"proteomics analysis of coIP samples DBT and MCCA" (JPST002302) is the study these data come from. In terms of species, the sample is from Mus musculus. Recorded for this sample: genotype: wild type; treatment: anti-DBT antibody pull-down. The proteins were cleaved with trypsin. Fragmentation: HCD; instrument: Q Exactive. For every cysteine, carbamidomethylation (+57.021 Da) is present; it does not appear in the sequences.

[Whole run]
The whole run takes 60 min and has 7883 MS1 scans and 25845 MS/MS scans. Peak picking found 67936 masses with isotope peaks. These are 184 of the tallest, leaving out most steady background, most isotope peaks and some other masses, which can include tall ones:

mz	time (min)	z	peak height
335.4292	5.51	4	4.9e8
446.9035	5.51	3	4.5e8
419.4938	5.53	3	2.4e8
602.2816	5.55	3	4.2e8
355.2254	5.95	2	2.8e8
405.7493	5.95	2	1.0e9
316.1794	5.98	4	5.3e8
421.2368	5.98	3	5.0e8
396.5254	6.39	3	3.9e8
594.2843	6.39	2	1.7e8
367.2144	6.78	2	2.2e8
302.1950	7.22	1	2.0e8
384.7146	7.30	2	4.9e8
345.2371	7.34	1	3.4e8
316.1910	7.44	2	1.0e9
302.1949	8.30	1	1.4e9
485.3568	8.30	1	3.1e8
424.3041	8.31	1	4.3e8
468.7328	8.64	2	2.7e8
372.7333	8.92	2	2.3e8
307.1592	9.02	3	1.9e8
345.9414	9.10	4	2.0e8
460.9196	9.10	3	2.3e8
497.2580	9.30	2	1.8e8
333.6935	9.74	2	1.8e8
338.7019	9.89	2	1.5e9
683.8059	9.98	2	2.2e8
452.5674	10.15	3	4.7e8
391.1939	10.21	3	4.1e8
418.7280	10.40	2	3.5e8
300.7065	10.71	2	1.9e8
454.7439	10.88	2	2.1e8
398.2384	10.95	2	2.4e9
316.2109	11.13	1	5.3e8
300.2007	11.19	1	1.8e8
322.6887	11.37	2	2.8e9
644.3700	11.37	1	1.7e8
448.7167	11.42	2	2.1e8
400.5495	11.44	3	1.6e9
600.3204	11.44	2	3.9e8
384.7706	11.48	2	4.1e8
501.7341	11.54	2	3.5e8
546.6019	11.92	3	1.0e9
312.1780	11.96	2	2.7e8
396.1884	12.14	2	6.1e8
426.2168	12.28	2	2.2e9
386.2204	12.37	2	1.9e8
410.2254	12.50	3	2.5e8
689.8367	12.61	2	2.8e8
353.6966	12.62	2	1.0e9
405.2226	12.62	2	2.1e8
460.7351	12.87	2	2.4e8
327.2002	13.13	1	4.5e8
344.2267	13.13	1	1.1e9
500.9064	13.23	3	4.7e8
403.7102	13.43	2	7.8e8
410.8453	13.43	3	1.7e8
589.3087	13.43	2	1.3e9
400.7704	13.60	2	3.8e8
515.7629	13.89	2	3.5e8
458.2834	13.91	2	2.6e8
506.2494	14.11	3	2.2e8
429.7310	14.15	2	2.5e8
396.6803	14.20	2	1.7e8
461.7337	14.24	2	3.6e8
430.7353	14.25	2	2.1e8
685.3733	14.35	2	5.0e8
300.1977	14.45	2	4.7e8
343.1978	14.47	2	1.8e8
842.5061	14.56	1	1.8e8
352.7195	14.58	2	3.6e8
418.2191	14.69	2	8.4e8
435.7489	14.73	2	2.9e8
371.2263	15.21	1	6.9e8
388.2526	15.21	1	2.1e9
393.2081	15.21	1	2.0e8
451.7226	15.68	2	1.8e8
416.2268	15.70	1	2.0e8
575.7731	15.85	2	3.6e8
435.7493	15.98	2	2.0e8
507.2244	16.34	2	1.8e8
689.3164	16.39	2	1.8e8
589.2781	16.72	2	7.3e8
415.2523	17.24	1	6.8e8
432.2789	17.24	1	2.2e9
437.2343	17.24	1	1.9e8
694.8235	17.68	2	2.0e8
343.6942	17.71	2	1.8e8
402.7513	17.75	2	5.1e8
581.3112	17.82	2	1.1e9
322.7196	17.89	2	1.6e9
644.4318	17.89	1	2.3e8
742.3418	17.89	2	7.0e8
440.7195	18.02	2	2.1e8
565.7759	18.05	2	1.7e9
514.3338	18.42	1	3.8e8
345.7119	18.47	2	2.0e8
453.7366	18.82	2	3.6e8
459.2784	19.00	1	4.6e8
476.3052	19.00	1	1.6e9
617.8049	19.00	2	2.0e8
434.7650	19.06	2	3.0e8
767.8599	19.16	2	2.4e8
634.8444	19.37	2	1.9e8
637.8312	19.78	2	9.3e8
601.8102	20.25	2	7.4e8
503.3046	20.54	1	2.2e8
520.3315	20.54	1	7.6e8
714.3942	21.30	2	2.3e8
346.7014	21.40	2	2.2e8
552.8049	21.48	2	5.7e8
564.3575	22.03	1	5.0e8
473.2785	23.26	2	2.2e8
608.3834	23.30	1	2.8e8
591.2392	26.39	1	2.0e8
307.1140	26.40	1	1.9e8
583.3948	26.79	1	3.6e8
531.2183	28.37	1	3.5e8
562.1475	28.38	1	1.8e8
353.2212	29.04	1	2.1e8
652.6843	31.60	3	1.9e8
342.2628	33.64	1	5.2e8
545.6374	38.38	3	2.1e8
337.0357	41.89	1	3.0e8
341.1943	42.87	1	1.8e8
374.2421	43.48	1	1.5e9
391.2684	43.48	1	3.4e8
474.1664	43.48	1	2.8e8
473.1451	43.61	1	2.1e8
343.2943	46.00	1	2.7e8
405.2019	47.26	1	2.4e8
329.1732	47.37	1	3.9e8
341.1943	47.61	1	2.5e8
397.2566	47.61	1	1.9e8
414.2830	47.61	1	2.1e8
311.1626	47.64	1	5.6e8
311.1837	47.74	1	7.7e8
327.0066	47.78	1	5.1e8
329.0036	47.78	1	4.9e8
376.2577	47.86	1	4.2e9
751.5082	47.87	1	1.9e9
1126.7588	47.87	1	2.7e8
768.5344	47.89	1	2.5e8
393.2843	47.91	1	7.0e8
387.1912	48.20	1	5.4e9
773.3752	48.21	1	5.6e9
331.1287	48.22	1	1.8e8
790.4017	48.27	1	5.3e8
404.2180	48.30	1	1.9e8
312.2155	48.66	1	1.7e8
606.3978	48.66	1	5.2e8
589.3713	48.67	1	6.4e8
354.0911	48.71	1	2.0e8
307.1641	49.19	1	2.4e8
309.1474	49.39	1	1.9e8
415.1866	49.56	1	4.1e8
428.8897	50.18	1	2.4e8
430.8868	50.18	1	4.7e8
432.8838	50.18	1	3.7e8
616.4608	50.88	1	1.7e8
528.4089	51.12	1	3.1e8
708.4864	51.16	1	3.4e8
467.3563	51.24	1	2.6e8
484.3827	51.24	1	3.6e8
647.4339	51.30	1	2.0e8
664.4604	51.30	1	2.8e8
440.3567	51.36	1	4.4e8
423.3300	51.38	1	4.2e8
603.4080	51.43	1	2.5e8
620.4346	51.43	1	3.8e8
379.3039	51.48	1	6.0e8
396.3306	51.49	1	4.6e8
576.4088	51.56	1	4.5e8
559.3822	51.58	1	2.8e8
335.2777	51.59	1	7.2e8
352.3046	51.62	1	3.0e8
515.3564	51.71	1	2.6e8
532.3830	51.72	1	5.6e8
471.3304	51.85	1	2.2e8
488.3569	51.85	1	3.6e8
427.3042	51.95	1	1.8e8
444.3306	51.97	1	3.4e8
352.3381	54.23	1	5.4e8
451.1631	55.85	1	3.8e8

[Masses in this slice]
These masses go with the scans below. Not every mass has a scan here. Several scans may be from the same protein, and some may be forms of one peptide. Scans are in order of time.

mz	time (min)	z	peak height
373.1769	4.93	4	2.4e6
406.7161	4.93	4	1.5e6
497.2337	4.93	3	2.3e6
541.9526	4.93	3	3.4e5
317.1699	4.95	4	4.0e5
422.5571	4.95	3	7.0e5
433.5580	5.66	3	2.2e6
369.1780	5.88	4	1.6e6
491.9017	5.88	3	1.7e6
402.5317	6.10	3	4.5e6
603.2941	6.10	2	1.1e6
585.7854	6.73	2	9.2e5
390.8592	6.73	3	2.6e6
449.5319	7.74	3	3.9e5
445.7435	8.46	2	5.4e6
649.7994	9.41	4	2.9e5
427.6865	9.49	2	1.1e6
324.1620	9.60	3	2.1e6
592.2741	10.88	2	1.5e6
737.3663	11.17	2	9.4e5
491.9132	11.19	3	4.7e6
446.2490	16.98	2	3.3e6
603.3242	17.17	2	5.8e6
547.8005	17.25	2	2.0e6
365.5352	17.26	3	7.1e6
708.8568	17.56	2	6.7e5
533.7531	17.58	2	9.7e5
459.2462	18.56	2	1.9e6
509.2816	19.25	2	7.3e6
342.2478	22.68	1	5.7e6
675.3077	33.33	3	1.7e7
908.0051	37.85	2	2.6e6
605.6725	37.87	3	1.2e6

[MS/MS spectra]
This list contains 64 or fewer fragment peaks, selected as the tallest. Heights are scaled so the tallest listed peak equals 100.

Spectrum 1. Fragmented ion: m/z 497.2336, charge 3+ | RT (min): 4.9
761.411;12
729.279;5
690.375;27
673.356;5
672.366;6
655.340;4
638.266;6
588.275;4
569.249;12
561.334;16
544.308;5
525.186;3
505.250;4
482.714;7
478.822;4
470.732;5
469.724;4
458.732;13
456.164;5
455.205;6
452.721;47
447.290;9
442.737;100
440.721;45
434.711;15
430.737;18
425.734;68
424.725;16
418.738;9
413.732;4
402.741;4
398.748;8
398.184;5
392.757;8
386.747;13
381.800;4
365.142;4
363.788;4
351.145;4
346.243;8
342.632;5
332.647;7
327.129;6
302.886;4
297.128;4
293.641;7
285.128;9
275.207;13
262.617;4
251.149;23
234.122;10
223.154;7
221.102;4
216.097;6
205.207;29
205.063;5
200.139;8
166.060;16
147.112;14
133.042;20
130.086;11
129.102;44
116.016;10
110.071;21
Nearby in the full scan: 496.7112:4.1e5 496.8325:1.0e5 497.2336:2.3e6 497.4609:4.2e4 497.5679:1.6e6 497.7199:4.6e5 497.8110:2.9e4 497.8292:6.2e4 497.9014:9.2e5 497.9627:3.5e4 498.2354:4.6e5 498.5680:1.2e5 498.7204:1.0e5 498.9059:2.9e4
Peptide call: IHM(ox)GNCAENTAKK, confident, 99%
Peaks accounted for:
imm H 110.071
y1-H2O 129.102
y1-NH3 130.086
imm C(cam) 133.042
y1 147.112
a2 223.154
b2 251.149
y2 275.207
b5++ 285.128
y3 346.243
b6++ 365.142
b3 398.184
y4 447.290
b4 455.205
internal-HM(ox)GN 456.164
b5-CH4SO 505.250
y5-NH3 544.308
y5 561.334
b5 569.249
y6-H2O 672.366
y6 690.375
b6 729.279
y7 761.411

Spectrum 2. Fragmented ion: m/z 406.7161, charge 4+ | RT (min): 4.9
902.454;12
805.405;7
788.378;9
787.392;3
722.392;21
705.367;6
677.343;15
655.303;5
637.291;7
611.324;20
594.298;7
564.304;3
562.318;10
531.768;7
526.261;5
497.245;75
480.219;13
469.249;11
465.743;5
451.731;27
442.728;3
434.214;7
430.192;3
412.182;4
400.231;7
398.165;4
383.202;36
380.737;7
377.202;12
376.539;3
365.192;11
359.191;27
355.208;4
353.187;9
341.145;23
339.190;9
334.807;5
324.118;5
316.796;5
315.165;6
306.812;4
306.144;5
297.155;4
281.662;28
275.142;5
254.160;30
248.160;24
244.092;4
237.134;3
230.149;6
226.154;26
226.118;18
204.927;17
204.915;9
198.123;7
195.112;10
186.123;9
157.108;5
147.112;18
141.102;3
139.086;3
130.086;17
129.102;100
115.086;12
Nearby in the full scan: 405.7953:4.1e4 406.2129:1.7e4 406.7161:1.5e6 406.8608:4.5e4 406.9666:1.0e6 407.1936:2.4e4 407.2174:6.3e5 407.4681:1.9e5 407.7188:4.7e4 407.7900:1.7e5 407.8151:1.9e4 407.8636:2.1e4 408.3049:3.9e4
Peptide call: RPENPKPQDGKETK, confident, 99%
Peaks accounted for:
y1-H2O 129.102
y1-NH3 130.086
y1 147.112
internal-GK 186.123
internal-PQ-CO 198.123
internal-PQ 226.118
internal-PK 226.154
y2-H2O 230.149
b2-NH3 237.134
internal-EN 244.092
y2 248.160
b2 254.160
y5++ 281.662
internal-GKE-H2O 297.155
internal-GKE 315.165
internal-PEN 341.145
b6-NH3++ 353.187
a3 355.208
y3-H2O 359.191
b3-H2O 365.192
y10+++ 376.539
y3 377.202
b3 383.202
internal-PQDG 398.165
internal-DGKE 430.192
y8-H2O++ 442.728
y8++ 451.731
b8-NH3++ 465.743
a4 469.249
b4-NH3 480.219
b4 497.245
internal-PQDGK 526.261
b9++ 531.768
y5 562.318
y10++ 564.304
b5 594.298
internal-PQDGKE 655.303
y6 677.343
b6-NH3 705.367
b6 722.392
y7-H2O 787.392
y7-NH3 788.378
y7 805.405
y8 902.454

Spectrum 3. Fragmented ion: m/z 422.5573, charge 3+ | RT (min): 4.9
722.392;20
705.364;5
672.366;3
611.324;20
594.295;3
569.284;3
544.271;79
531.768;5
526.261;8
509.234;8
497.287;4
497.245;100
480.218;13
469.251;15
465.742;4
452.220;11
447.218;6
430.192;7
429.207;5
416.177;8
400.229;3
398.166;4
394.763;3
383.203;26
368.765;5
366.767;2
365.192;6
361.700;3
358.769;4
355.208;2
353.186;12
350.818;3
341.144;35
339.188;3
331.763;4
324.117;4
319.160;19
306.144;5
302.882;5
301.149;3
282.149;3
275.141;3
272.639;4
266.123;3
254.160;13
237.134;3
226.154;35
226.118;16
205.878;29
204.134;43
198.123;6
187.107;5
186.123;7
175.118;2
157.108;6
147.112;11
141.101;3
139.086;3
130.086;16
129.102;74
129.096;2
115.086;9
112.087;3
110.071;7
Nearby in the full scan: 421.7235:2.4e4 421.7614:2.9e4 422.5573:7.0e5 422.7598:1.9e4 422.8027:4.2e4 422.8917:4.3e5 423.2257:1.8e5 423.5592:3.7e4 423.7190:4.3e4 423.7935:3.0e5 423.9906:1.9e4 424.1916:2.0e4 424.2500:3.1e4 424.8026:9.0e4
Against scan 2, the neutral mass is about 358.19 Da lighter. Recurring here: that scan's b2, b3, b4, b5, b6, b9++ and y1. Shifted by that mass, divided by the ion's charge: scan 2's y5 to 204.134 (y2 here), y6 to 319.160 (y3 here), y7 to 447.218 (y4 here), y8 to 544.271 (y5 here), y8++ to 272.639 (y5++ here).
Peptide call: RPENPKPQDGK, confident, 99%
Peaks accounted for:
imm R-NH3 112.087
y1-H2O 129.102
y1-NH3 130.086
y1 147.112
y2-H2O 186.123
y2-NH3 187.107
internal-PQ-CO 198.123
y2 204.134
internal-PQ 226.118
internal-PK 226.154
b2-NH3 237.134
b2 254.160
y5++ 272.639
y3-H2O 301.149
y3 319.160
internal-PEN 341.144
b6-NH3++ 353.186
a3 355.208
b6++ 361.700
b3-H2O 365.192
b3 383.203
internal-PQDG 398.166
y4-H2O 429.207
y4-NH3 430.192
y4 447.218
b8-NH3++ 465.742
a4 469.251
b4-NH3 480.218
b4 497.245
y5-H2O 526.261
b9++ 531.768
y5 544.271
b5 594.295
y6 672.366
b6-NH3 705.364
b6 722.392

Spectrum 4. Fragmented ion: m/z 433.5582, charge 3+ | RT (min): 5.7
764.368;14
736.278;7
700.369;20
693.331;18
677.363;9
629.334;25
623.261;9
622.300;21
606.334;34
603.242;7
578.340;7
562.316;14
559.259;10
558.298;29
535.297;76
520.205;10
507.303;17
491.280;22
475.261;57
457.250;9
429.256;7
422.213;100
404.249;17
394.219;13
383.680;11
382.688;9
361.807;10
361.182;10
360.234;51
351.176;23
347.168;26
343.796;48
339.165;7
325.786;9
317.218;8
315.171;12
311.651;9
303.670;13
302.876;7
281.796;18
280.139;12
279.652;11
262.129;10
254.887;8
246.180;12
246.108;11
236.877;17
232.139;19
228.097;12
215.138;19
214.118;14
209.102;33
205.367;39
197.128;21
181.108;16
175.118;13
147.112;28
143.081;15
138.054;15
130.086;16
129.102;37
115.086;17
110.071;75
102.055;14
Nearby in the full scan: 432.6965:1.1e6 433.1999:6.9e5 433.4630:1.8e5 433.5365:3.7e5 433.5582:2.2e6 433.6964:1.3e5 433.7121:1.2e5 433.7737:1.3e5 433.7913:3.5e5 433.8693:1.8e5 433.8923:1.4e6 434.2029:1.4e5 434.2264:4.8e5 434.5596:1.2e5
Peptide call: HAAAALAAM(ox)N(deam)GRK, confident, 99%
Peaks accounted for:
imm H 110.071
internal-AA-CO 115.086
y1-H2O 129.102
y1-NH3 130.086
internal-AA 143.081
y1 147.112
a2 181.108
b2 209.102
internal-AAA 214.118
b3-H2O 262.129
y5-CH4SO++ 279.652
b3 280.139
b7++ 303.670
y5++ 311.651
y6-CH4SO++ 315.171
y6++ 347.168
b4 351.176
y3 360.234
y7++ 382.688
a5 394.219
b5 422.213
y4-H2O 457.250
y4 475.261
a6 507.303
b6 535.297
y5-CH4SO 558.298
a7 578.340
b7 606.334
y5 622.300
y6-CH4SO 629.334
y6 693.331
y7-CH4SO 700.369
y7 764.368

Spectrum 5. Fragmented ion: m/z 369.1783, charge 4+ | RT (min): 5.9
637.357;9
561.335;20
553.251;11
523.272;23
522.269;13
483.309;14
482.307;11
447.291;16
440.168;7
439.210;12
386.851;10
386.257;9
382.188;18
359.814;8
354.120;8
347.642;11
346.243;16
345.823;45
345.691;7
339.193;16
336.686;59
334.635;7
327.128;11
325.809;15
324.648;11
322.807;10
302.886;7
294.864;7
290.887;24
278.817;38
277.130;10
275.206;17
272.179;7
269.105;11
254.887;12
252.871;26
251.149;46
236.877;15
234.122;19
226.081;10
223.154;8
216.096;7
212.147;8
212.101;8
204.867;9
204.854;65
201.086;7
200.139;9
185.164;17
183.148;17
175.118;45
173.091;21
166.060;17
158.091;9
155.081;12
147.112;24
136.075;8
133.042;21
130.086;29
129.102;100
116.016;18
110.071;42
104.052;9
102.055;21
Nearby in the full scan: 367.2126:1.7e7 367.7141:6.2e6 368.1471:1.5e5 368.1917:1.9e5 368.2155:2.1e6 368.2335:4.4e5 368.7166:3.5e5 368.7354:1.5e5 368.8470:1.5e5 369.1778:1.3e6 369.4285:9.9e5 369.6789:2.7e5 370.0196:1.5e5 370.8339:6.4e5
Relative to scan 1, the neutral mass is about 15.99 Da lighter. The peaks in common include that scan's b2, y1, y2, y3, y4 and y5. Shifted by that mass, divided by the ion's charge: scan 1's b3 to 382.188, b4 to 439.210, b5 to 553.251, b5++ to 277.130.
Peptide call: IHMGNCAENTAKK, confident, 99%
Peaks accounted for:
imm E 102.055
imm M 104.052
imm H 110.071
y1-H2O 129.102
y1-NH3 130.086
imm C(cam) 133.042
y1 147.112
a2 223.154
b2 251.149
y2 275.206
b5++ 277.130
y6-H2O++ 336.686
y6++ 345.691
y3 346.243
b3 382.188
b4 439.210
internal-HMGN 440.168
y4 447.291
b5 553.251
y5 561.335

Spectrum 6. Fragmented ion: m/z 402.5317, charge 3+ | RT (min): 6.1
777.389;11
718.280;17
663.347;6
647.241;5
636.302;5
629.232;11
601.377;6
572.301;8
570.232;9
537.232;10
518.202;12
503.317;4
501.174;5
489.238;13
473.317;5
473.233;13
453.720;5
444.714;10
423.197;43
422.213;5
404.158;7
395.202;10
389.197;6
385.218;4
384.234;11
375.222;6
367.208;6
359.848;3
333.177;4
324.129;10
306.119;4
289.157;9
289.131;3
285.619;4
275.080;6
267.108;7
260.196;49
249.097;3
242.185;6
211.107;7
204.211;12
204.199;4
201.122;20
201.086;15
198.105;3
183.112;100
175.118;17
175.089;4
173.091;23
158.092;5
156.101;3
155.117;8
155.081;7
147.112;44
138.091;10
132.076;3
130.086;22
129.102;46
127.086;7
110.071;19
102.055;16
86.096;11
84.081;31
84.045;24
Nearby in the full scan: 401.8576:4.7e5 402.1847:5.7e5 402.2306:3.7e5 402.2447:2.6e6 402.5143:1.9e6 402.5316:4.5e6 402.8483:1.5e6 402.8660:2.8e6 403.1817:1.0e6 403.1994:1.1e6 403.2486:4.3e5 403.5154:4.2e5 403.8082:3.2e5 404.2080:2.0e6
Peptide call: EVAENCKDIK, confident, 99%
Peaks accounted for:
imm E-H2O 84.045
imm K-NH3 84.081
imm L/I 86.096
a1 102.055
y1-H2O 129.102
y1-NH3 130.086
y1 147.112
a2 201.122
b2-H2O 211.107
y2-H2O 242.185
y2 260.196
y3 375.222
y6++ 389.197
internal-CKD 404.158
y7-H2O++ 444.714
y7++ 453.720
y8++ 489.238
y4 503.317
internal-NCKD 518.202
y5 663.347
y6 777.389

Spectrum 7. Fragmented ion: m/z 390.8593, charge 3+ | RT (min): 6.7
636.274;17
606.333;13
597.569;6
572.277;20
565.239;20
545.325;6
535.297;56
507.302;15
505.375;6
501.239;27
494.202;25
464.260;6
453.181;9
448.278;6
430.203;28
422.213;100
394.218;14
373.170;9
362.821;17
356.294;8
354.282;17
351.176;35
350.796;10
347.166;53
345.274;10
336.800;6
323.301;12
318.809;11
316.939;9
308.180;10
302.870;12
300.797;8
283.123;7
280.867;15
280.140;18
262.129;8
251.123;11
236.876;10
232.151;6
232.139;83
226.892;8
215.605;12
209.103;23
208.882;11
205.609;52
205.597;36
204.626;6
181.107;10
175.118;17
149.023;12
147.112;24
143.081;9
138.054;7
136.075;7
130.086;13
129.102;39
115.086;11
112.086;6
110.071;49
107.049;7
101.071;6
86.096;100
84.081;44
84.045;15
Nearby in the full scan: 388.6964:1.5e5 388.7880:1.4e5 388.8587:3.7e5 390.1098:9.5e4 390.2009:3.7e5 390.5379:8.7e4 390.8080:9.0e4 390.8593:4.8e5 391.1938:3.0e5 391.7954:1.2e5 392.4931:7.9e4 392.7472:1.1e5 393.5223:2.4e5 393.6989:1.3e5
Against scan 4, the neutral mass is about 128.10 Da lighter. The peaks in common include scan 4's b2, b3, b4, b5, b6 and b7. Shifted by that mass, divided by the ion's charge: that scan's y3 to 232.139 (y2 here), y4 to 347.166 (y3 here), y5 to 494.202 (y4 here), y6 to 565.239 (y5 here), y6++ to 283.123 (y5++ here).
Peptide call: HAAAALAAM(ox)N(deam)GR, confident, 99%
Peaks accounted for:
imm L/I 86.096
imm H 110.071
imm R-NH3 112.086
internal-AA-CO 115.086
internal-AA 143.081
y1 175.118
a2 181.107
b2 209.103
y2 232.139
y5-CH4SO++ 251.123
b3-H2O 262.129
b3 280.140
y5++ 283.123
y3 347.166
b4 351.176
a5 394.218
b5 422.213
y4-CH4SO 430.203
y4 494.202
y5-CH4SO 501.239
a6 507.302
b6 535.297
y5 565.239
y6-CH4SO 572.277
b7 606.333
y6 636.274

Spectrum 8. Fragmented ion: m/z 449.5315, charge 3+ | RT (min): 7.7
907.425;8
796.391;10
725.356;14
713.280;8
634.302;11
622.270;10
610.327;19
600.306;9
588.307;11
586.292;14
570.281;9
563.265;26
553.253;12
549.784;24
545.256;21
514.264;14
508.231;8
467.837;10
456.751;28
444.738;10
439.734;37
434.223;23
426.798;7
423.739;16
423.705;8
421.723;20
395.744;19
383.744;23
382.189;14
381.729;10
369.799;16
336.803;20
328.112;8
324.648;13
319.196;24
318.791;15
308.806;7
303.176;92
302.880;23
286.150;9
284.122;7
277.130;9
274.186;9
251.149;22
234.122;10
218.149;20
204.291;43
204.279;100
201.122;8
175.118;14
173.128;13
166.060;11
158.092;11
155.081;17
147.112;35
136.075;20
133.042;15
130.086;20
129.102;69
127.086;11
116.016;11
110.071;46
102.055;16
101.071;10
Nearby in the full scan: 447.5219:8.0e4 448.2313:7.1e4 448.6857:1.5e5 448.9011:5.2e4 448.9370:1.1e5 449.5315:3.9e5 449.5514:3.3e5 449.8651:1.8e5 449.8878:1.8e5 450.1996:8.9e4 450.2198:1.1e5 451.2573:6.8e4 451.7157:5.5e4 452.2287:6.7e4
Compared with scan 5, the neutral mass is about 127.11 Da lighter. Shared peaks include that scan's b2, b3, b5, b5++ and y1. Moved by the same mass: scan 5's y5 to 434.223 (y4 here).
Peptide call: IHMGNCAEN(deam)TAK, confident, 99%
Peaks accounted for:
imm E 102.055
imm H 110.071
y1-H2O 129.102
y1-NH3 130.086
imm C(cam) 133.042
y1 147.112
y2-NH3 201.122
y2 218.149
b2 251.149
b5++ 277.130
y3 319.196
b3 382.189
y4 434.223
y5-H2O 545.256
b5 553.253
y5 563.265
y6 634.302
b6 713.280

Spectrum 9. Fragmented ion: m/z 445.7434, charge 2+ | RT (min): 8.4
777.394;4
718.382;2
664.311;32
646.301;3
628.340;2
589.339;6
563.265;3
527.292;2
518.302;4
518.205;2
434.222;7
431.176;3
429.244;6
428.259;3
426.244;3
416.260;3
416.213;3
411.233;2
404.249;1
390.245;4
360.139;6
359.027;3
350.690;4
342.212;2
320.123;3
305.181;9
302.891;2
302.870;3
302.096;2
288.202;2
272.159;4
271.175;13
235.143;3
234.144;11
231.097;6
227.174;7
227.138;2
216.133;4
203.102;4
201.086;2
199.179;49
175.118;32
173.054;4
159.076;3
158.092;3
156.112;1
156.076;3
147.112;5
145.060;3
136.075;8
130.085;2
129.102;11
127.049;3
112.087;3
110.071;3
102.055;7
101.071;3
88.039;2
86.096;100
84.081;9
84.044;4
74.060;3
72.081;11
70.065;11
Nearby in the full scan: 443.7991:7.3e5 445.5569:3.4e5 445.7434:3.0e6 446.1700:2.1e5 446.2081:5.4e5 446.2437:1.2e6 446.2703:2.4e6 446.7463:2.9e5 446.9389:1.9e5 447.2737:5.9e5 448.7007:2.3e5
Peptide call: LITEEASK, confident, 99%
Peaks accounted for:
imm T 74.060
imm E-H2O 84.044
imm K-NH3 84.081
imm L/I 86.096
imm E 102.055
y1-H2O 129.102
y1-NH3 130.085
y1 147.112
internal-AS 159.076
a2 199.179
internal-EA 201.086
internal-TE-CO 203.102
y2-H2O 216.133
b2 227.174
internal-TE 231.097
y2 234.144
y3 305.181
internal-TEE 360.139
y4-H2O 416.213
internal-TEEA 431.176
y4 434.222
y5 563.265
y6-H2O 646.301
y6 664.311
y7 777.394

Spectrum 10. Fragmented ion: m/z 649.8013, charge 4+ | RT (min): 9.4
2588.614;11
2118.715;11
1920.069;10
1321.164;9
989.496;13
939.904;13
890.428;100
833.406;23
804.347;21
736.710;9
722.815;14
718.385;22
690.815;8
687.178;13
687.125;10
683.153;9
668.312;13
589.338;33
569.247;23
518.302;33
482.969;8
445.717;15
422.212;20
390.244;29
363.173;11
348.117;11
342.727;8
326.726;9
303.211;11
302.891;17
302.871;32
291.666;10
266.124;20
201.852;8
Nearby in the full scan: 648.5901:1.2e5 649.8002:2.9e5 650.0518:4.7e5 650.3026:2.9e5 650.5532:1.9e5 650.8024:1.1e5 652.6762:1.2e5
Peptide call: HQGVM(ox)VGMGQKDCYVGDEAQSKR, probable, 90%
Peaks accounted for:
b2 266.124
y2 303.211
b7++ 363.173
y3 390.244
b4 422.212
y8++ 445.717
y4 518.302
b5 569.247
y5 589.338
b6 668.312
y6 718.385
y7 833.406
y8 890.428
b17++ 939.904
y9 989.496

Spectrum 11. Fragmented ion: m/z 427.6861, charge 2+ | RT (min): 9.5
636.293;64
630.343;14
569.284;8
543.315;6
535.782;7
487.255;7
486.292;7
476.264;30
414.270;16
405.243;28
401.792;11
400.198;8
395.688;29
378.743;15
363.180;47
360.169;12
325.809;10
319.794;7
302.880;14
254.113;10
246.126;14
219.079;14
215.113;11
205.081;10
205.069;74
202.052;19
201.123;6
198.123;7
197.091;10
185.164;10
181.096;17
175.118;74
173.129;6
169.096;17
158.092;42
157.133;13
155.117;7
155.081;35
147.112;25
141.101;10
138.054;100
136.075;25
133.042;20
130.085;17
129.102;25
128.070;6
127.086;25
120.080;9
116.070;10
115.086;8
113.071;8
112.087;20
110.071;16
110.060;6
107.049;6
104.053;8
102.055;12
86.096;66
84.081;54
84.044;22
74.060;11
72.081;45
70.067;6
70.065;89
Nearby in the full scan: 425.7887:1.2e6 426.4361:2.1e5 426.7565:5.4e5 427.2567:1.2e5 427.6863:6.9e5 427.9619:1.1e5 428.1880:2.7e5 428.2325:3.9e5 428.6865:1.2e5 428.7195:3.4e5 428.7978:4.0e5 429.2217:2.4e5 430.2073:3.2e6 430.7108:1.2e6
Peptide call: AM(ox)CIGMR, probable, 95%
Peaks accounted for:
imm L/I 86.096
imm M 104.053
imm R-NH3 112.087
imm C(cam) 133.042
b2-CH4SO 155.081
y1-NH3 158.092
y1 175.118
b2 219.079
y3 363.180
precursor-CH4SO++ 395.688
y4 476.264
y5 636.293

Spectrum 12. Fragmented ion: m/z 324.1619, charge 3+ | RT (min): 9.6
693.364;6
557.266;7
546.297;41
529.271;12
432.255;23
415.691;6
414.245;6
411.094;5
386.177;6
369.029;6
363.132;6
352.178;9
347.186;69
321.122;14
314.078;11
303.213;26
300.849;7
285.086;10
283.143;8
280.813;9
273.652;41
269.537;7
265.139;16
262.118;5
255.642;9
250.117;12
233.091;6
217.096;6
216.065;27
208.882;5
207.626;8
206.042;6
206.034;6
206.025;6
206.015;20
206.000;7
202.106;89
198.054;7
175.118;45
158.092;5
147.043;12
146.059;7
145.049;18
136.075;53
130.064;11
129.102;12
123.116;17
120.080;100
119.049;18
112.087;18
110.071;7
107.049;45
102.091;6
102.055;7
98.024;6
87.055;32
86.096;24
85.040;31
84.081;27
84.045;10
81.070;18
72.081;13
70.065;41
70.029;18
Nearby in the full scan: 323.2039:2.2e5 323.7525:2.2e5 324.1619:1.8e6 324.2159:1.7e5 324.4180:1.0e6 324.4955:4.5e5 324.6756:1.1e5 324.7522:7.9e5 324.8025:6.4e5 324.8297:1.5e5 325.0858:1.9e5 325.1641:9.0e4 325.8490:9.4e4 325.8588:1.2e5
Peptide call: NYFNEKR, confident, 99%
Peaks accounted for:
imm E-H2O 84.045
imm K-NH3 84.081
a1 87.055
imm E 102.055
imm R-NH3 112.087
imm F 120.080
imm Y 136.075
y1-NH3 158.092
y1 175.118
y3-H2O++ 207.626
a2 250.117
internal-FN 262.118
y4-NH3++ 265.139
y4++ 273.652
y2 303.213
y5++ 347.186
y3-H2O 414.245
y3 432.255
y4-NH3 529.271
y4 546.297
y5 693.364

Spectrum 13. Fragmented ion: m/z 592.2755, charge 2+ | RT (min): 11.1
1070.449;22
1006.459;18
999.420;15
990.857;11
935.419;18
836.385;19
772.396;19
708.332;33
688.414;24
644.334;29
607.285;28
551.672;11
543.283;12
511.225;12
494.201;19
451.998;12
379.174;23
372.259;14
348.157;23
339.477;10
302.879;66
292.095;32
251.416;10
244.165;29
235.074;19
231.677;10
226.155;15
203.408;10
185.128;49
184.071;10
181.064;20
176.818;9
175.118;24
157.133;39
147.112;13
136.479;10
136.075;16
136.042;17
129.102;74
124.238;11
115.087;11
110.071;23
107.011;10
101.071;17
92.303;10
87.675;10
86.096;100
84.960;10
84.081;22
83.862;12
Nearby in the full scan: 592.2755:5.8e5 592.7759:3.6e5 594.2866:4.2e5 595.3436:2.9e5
Peptide call: IAM(diox)QTLDM(ox)GR, probable, 90%
Peaks accounted for:
imm L/I 86.096
imm Q 101.071
a2 157.133
y1 175.118
b2 185.128
b3 348.157
y3 379.174
y4 494.201
y5-CH4SO 543.283
y5 607.285
y6-CH4SO 644.334
y6 708.332
y7-CH4SO 772.396
y7 836.385
y8-CH4SO 935.419
y8 999.420
y9-CH4SO 1006.459
y9 1070.449

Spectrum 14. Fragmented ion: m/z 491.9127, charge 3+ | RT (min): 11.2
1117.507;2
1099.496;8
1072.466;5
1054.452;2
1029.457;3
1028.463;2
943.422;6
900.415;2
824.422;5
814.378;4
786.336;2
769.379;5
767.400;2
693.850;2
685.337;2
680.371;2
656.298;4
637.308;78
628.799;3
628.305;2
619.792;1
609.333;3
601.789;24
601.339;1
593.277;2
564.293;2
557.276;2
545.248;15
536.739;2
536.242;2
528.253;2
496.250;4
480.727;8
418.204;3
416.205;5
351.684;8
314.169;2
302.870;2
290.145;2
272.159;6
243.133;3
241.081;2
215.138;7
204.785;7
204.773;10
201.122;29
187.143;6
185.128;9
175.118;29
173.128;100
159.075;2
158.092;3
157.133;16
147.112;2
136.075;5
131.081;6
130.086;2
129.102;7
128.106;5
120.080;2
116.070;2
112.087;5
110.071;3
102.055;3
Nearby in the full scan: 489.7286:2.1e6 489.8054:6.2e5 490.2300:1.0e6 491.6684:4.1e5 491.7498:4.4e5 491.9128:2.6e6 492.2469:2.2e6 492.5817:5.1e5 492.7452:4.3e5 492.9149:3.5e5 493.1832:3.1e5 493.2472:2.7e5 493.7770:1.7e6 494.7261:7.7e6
Peptide call: SLALEEEQRQDR, confident, 99%
Peaks accounted for:
imm E 102.055
imm R-NH3 112.087
internal-LA-CO 157.133
y1-NH3 158.092
a2 173.128
y1 175.118
internal-LA 185.128
b2 201.122
internal-LE-CO 215.138
internal-LE 243.133
b3 272.159
y2 290.145
internal-ALE 314.169
y5++ 351.684
y6++ 416.205
y3 418.204
y7++ 480.727
internal-QRQD 528.253
y8-H2O++ 536.242
y8-NH3++ 536.739
y8++ 545.248
y4-NH3 557.276
y9-NH3++ 593.277
y9++ 601.789
y10-H2O++ 628.305
y10-NH3++ 628.799
y10++ 637.308
y5-NH3 685.337
y11++ 693.850
y6-NH3 814.378
y7-NH3 943.422
y8-NH3 1072.466

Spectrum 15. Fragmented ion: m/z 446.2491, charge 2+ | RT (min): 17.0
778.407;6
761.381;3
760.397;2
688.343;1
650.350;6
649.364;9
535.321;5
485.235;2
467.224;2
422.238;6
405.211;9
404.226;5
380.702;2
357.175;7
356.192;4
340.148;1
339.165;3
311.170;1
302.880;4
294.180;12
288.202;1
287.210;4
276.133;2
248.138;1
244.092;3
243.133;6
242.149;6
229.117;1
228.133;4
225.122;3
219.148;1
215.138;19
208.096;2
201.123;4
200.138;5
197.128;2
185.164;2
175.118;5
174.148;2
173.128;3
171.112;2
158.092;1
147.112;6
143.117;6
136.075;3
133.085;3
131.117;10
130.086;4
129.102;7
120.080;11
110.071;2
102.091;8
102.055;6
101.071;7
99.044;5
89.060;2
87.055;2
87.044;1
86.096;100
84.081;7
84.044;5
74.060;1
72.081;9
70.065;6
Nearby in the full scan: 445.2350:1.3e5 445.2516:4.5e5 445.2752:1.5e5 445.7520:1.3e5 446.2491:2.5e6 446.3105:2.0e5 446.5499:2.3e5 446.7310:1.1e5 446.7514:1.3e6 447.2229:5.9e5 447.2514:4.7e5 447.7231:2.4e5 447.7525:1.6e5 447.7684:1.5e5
Peptide call: LQN(deam)IQFK, possible, 60% / LQ(deam)NIQFK, unlikely, 35%
The site of the modification is ambiguous.
Peaks accounted for, assuming the first:
imm Q-NH3 84.044
imm K-NH3 84.081
imm L/I 86.096
imm Q 101.071
imm F 120.080
y1-H2O 129.102
y1-NH3 130.086
y1 147.112
internal-N(deam)I-CO 201.123
b2-NH3 225.122
internal-N(deam)I 229.117
b2 242.149
internal-QN(deam) 244.092
internal-QF-CO 248.138
internal-QF 276.133
y2 294.180
b3-H2O 339.165
b3-NH3 340.148
b3 357.175
y3-H2O 404.226
y3-NH3 405.211
y3 422.238
internal-QN(deam)IQ 485.235
y4 535.321
y5 650.350
y6-NH3 761.381
y6 778.407

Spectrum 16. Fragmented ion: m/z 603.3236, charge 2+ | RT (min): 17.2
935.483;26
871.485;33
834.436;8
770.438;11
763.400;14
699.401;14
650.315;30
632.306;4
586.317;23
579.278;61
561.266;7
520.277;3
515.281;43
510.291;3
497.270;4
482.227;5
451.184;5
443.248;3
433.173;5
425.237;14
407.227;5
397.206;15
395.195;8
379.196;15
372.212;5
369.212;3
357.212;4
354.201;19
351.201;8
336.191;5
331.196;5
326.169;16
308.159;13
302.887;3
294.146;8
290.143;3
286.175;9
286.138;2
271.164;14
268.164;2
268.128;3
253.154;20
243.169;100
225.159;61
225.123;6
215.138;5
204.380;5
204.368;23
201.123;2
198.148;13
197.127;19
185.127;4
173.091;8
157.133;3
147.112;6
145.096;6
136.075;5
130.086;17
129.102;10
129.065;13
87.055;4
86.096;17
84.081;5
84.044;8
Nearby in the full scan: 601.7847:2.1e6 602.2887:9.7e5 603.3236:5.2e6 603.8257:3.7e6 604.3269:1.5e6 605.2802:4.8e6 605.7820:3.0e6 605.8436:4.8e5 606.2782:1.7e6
Peptide call: EIVTLAPSTM(ox)K, confident, 98%
Peaks accounted for:
imm E-H2O 84.044
imm K-NH3 84.081
imm L/I 86.096
y1-H2O 129.102
y1-NH3 130.086
y1 147.112
a2 215.138
b2-H2O 225.123
internal-PST-H2O 268.128
internal-TLA-H2O 268.164
internal-PST 286.138
internal-TLA 286.175
y5++ 290.143
y2 294.146
y3-CH4SO 331.196
internal-LAPS 369.212
y3 395.195
b4-H2O 425.237
internal-PSTM(ox) 433.173
b4 443.248
y4 482.227
y5-CH4SO 515.281
y5-H2O 561.266
y5 579.278
y6-CH4SO 586.317
y6-H2O 632.306
y6 650.315
y7-CH4SO 699.401
y7 763.400

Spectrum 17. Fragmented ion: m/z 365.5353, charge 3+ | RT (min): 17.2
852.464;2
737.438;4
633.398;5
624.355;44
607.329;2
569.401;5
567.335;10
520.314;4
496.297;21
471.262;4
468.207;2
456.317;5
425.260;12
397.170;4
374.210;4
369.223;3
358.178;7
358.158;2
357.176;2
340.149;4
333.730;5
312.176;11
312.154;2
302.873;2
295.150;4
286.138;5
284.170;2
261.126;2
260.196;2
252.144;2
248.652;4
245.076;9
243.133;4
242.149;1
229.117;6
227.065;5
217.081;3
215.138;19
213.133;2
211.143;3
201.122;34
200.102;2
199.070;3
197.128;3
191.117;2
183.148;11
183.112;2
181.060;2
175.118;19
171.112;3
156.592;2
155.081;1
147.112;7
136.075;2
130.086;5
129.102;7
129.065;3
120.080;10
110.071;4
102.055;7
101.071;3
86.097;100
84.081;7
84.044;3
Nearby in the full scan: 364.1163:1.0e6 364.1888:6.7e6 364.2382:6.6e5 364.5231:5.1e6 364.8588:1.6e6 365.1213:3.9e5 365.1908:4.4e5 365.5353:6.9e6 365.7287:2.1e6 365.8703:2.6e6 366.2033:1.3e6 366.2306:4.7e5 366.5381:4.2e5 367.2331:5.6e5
Peptide call: LEDLGAALHR, confident, 99%
Peaks accounted for:
imm E-H2O 84.044
imm L/I 86.097
internal-GA-CO 101.071
imm E 102.055
imm H 110.071
internal-GA 129.065
y2++ 156.592
internal-LG 171.112
y1 175.118
internal-GAA 200.102
internal-DL-CO 201.122
y3++ 213.133
a2 215.138
internal-ED-CO 217.081
internal-ED-H2O 227.065
internal-DL 229.117
internal-LGA 242.149
b2 243.133
internal-ED 245.076
y4++ 248.652
y5++ 284.170
internal-DLG 286.138
y2-NH3 295.150
y2 312.176
b3-H2O 340.149
internal-DLGA 357.176
b3 358.158
y7++ 369.223
y3 425.260
y4 496.297
y5 567.335
y6-NH3 607.329
y6 624.355
y7 737.438
y8 852.464

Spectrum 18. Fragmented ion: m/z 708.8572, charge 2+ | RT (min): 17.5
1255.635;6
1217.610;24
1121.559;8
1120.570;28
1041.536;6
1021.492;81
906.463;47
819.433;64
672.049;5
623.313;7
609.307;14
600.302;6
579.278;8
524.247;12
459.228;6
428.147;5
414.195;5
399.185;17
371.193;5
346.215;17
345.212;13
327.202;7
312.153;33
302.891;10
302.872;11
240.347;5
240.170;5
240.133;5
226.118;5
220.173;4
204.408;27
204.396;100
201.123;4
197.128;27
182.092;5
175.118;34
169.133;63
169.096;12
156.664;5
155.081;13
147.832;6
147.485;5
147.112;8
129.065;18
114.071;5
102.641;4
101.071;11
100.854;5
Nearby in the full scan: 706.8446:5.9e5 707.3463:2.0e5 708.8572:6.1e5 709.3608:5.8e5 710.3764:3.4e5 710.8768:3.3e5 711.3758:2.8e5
Peptide call: GAAPVDSPVVYADR, confident, 99%
Peaks accounted for:
a2 101.071
b2 129.065
internal-AP 169.096
internal-PV-CO 169.133
y1 175.118
b3-H2O 182.092
internal-PV 197.128
internal-AAP 240.133
internal-PVD 312.153
internal-PVDS 399.185
y4 524.247
y11-H2O++ 600.302
y11++ 609.307
y5 623.313
y7 819.433
y8 906.463
y9 1021.492
y11 1217.610

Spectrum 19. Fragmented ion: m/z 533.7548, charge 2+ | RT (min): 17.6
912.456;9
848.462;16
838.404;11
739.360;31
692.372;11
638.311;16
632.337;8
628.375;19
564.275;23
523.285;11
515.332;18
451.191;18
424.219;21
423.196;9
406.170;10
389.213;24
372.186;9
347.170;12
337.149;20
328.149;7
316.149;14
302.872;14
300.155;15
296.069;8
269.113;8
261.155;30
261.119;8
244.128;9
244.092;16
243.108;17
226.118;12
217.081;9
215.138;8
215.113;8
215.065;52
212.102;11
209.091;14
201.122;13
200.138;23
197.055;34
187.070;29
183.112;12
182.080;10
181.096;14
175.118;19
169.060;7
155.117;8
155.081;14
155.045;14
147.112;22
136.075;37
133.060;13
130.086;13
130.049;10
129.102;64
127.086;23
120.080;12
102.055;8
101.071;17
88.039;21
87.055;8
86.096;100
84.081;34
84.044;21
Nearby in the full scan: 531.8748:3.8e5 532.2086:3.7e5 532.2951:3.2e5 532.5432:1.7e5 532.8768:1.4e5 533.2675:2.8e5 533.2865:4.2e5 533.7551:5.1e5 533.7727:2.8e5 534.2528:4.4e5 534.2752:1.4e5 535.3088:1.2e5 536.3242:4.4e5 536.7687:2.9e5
Peptide call: (ac)-DGLTDVYNK, likely, 80% / something else, unlikely, 20%
Peaks accounted for:
imm K-NH3 84.081
imm L/I 86.096
imm N 87.055
imm D 88.039
y1-H2O 129.102
a1 130.049
y1-NH3 130.086
imm Y 136.075
y1 147.112
a2 187.070
b2-H2O 197.055
b2 215.065
y2-NH3 244.128
y2 261.155
a3 300.155
internal-TDV 316.149
b3 328.149
y3 424.219
y4 523.285
y5 638.311
y6 739.360

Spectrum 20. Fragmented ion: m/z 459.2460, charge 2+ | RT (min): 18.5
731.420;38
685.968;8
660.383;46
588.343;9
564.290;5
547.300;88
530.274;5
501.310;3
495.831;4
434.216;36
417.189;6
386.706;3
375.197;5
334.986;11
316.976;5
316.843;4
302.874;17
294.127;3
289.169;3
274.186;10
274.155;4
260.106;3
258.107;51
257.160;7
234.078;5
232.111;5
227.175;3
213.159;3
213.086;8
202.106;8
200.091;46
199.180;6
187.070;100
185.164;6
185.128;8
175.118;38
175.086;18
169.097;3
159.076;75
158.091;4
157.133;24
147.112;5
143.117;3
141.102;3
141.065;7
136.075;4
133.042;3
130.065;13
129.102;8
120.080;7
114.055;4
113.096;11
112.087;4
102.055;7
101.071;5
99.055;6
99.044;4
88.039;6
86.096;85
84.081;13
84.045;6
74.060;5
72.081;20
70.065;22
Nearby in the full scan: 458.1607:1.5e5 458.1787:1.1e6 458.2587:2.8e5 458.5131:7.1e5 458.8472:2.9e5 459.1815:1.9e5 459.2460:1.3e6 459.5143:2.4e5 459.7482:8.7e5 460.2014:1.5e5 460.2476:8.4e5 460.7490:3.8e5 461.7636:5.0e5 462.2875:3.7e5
Peptide call: DAALLCVR, confident, 99%
Peaks accounted for:
imm V 72.081
imm L/I 86.096
a1 88.039
imm R-NH3 112.087
imm C(cam) 133.042
internal-AL-CO 157.133
y1-NH3 158.091
a2 159.076
y1 175.118
internal-AL 185.128
b2 187.070
internal-LL-CO 199.180
internal-LL 227.175
internal-CV-CO 232.111
y2-NH3 257.160
b3 258.107
internal-CV 260.106
y4++ 274.155
y2 274.186
y3-NH3 417.189
y3 434.216
y4-NH3 530.274
y4 547.300
y5 660.383
y6 731.420

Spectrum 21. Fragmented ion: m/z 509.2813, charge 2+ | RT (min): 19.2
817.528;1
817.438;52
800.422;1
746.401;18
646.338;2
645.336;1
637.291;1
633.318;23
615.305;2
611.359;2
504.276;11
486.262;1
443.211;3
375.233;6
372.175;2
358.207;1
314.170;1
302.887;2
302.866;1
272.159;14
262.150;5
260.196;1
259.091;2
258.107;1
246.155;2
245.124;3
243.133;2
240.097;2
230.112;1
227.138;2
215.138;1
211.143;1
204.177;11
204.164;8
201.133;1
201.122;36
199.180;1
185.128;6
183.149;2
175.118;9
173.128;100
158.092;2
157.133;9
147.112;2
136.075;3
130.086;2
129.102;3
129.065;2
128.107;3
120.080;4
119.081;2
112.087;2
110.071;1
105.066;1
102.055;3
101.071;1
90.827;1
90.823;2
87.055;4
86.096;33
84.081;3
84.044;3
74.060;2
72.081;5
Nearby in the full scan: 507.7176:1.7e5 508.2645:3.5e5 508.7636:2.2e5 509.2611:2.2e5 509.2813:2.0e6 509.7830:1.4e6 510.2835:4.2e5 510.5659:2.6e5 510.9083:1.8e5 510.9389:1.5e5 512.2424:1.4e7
Peptide call: SIALEEISR, confident, 99%
Peaks accounted for:
imm E-H2O 84.044
imm L/I 86.096
imm E 102.055
imm R-NH3 112.087
internal-IA-CO 157.133
y1-NH3 158.092
a2 173.128
y1 175.118
internal-IA 185.128
b2 201.122
internal-LE-CO 215.138
internal-LE 243.133
y2-NH3 245.124
internal-EE 259.091
y2 262.150
b3 272.159
internal-ALE 314.170
y3-NH3 358.207
internal-LEE 372.175
y3 375.233
internal-ALEE 443.211
y4-H2O 486.262
y4 504.276
y5-H2O 615.305
y5 633.318
y6 746.401
y7 817.438

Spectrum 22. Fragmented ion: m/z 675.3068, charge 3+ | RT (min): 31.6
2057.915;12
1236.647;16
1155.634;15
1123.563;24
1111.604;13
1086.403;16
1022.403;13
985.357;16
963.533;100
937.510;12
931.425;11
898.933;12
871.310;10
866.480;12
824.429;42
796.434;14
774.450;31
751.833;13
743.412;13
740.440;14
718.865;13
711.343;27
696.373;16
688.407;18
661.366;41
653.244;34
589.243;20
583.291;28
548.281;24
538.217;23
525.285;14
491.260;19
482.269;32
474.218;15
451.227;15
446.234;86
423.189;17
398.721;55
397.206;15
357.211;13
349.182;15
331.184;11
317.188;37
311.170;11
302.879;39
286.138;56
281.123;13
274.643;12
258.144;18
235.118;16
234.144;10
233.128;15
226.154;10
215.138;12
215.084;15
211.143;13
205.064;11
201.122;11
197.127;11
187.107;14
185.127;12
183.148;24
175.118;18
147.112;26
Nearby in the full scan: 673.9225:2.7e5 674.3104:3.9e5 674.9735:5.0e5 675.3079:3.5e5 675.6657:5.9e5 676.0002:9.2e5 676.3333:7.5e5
Peptide call: no reliable match

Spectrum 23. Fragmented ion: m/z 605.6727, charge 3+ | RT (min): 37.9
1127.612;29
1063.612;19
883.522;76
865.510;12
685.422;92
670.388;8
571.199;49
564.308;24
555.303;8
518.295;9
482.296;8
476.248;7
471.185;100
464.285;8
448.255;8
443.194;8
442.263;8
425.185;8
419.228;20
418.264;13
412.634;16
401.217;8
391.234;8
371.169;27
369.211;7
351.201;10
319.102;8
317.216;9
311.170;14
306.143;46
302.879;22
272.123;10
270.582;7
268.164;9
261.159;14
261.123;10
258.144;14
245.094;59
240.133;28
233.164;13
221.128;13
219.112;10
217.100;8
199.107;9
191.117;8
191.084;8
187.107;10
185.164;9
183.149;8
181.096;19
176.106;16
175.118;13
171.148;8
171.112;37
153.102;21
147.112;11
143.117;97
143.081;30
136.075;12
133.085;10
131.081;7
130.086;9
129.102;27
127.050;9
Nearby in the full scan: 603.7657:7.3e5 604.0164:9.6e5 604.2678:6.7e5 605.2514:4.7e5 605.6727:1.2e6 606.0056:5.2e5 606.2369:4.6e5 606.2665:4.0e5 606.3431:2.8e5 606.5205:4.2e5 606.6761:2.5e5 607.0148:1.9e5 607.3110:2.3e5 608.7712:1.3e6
Peptide call: GISAFLVPM(ox)PTPGLTLGK, confident, 99%
Peaks accounted for:
y1-H2O 129.102
y1-NH3 130.086
a2 143.117
y1 147.112
b2-H2O 153.102
b2 171.112
internal-PT-H2O 181.096
y2-NH3 187.107
internal-AF-CO 191.117
internal-PT 199.107
internal-PM(ox)-CO 217.100
internal-AF 219.112
internal-FL-CO 233.164
b3-H2O 240.133
internal-PM(ox) 245.094
b3 258.144
internal-FL 261.159
internal-PGL 268.164
internal-SAF 306.143
b4-H2O 311.170
y3 317.216
internal-TPGL 369.211
y4 418.264
internal-ISAF 419.228
y9++ 442.263
internal-PM(ox)PT 443.194
a5 448.255
b5 476.248
internal-PGLTL 482.296
y11-H2O++ 555.303
y11++ 564.308
y13++ 670.388
y7 685.422
y9-H2O 865.510
y9 883.522
y11-CH4SO 1063.612
y11 1127.612

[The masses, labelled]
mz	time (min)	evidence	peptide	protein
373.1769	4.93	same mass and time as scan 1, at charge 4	IHM(ox)GNCAENTAKK	Acat1
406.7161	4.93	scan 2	RPENPKPQDGKETK	Ybx1
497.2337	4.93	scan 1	IHM(ox)GNCAENTAKK	Acat1
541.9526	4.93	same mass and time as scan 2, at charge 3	RPENPKPQDGKETK	Ybx1
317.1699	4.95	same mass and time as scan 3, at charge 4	RPENPKPQDGK	Ybx1
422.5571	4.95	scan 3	RPENPKPQDGK	Ybx1
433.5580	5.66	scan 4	HAAAALAAM(ox)N(deam)GRK	Tia1
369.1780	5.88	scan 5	IHMGNCAENTAKK	Acat1
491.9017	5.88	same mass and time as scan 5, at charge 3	IHMGNCAENTAKK	Acat1
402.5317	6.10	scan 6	EVAENCKDIK	Idh3a
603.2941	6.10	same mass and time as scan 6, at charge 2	EVAENCKDIK	Idh3a
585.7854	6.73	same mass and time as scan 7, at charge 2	HAAAALAAM(ox)N(deam)GR	Tia1
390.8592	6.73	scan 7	HAAAALAAM(ox)N(deam)GR	Tia1
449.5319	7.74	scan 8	IHMGNCAEN(deam)TAK	Acat1
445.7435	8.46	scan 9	LITEEASK	Idh3a
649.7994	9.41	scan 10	HQGVM(ox)VGMGQKDCYVGDEAQSKR	Actbl2
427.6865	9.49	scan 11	AM(ox)CIGMR	Adprhl1
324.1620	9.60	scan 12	NYFNEKR	Mrps31
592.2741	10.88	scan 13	IAM(diox)QTLDM(ox)GR	Acads
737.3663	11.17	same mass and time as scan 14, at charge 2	SLALEEEQRQDR	Hhatl
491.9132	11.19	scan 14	SLALEEEQRQDR	Hhatl
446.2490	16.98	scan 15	LQN(deam)IQFK (site uncertain)	Acads
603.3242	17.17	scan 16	EIVTLAPSTM(ox)K	Actbl2
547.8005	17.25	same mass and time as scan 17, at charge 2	LEDLGAALHR	Adprhl1
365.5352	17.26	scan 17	LEDLGAALHR	Adprhl1
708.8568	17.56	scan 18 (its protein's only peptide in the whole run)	GAAPVDSPVVYADR	Lmcd1 (rests on one peptide)
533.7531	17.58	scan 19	(ac)-DGLTDVYNK (uncertain)	Acat1, if the peptide is right
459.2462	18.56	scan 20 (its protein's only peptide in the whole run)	DAALLCVR	Atad1 (rests on one peptide)
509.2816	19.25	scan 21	SIALEEISR	Acads
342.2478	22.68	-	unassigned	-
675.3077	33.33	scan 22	unassigned	-
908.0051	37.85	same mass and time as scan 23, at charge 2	GISAFLVPM(ox)PTPGLTLGK	Acads
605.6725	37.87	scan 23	GISAFLVPM(ox)PTPGLTLGK	Acads

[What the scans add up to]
- Scans 1, 5 and 8: 2 peptides of Acetyl-CoA acetyltransferase, mitochondrial (Acat1, Q8QZT1). These scans cover residues 188-200 of its 424 residues. Scan 19 may belong here too.
- Scans 2 and 3: 2 peptides of Y-box-binding protein 1 (Ybx1, P62960). These scans cover residues 289-302 of its 322 residues.
- Scans 4 and 7: 2 peptides of Cytotoxic granule associated RNA binding protein TIA1 (Tia1, P52912). These scans cover residues 58-70 of its 386 residues.
- Scans 6 and 9: 2 peptides of Isocitrate dehydrogenase [NAD] subunit alpha, mitochondrial (Idh3a, Q9D6R2). These scans cover residues 170-177 and 217-226 of its 366 residues.
- Scans 10 and 16: 2 peptides of Beta-actin-like protein 2 (Actbl2, Q8BFZ3). These scans cover residues 41-63 and 317-327 of its 376 residues.
- Scans 11 and 17: 2 peptides of Inactive ADP-ribosyltransferase ARH2 (Adprhl1, Q8BGK2). These scans cover residues 135-141 and 338-347 of its 353 residues.
- Scans 13, 15, 21 and 23: 4 peptides of Short-chain specific acyl-CoA dehydrogenase, mitochondrial (Acads, Q07417). These scans cover residues 99-107, 209-226, 263-272 and 307-313 of its 412 residues.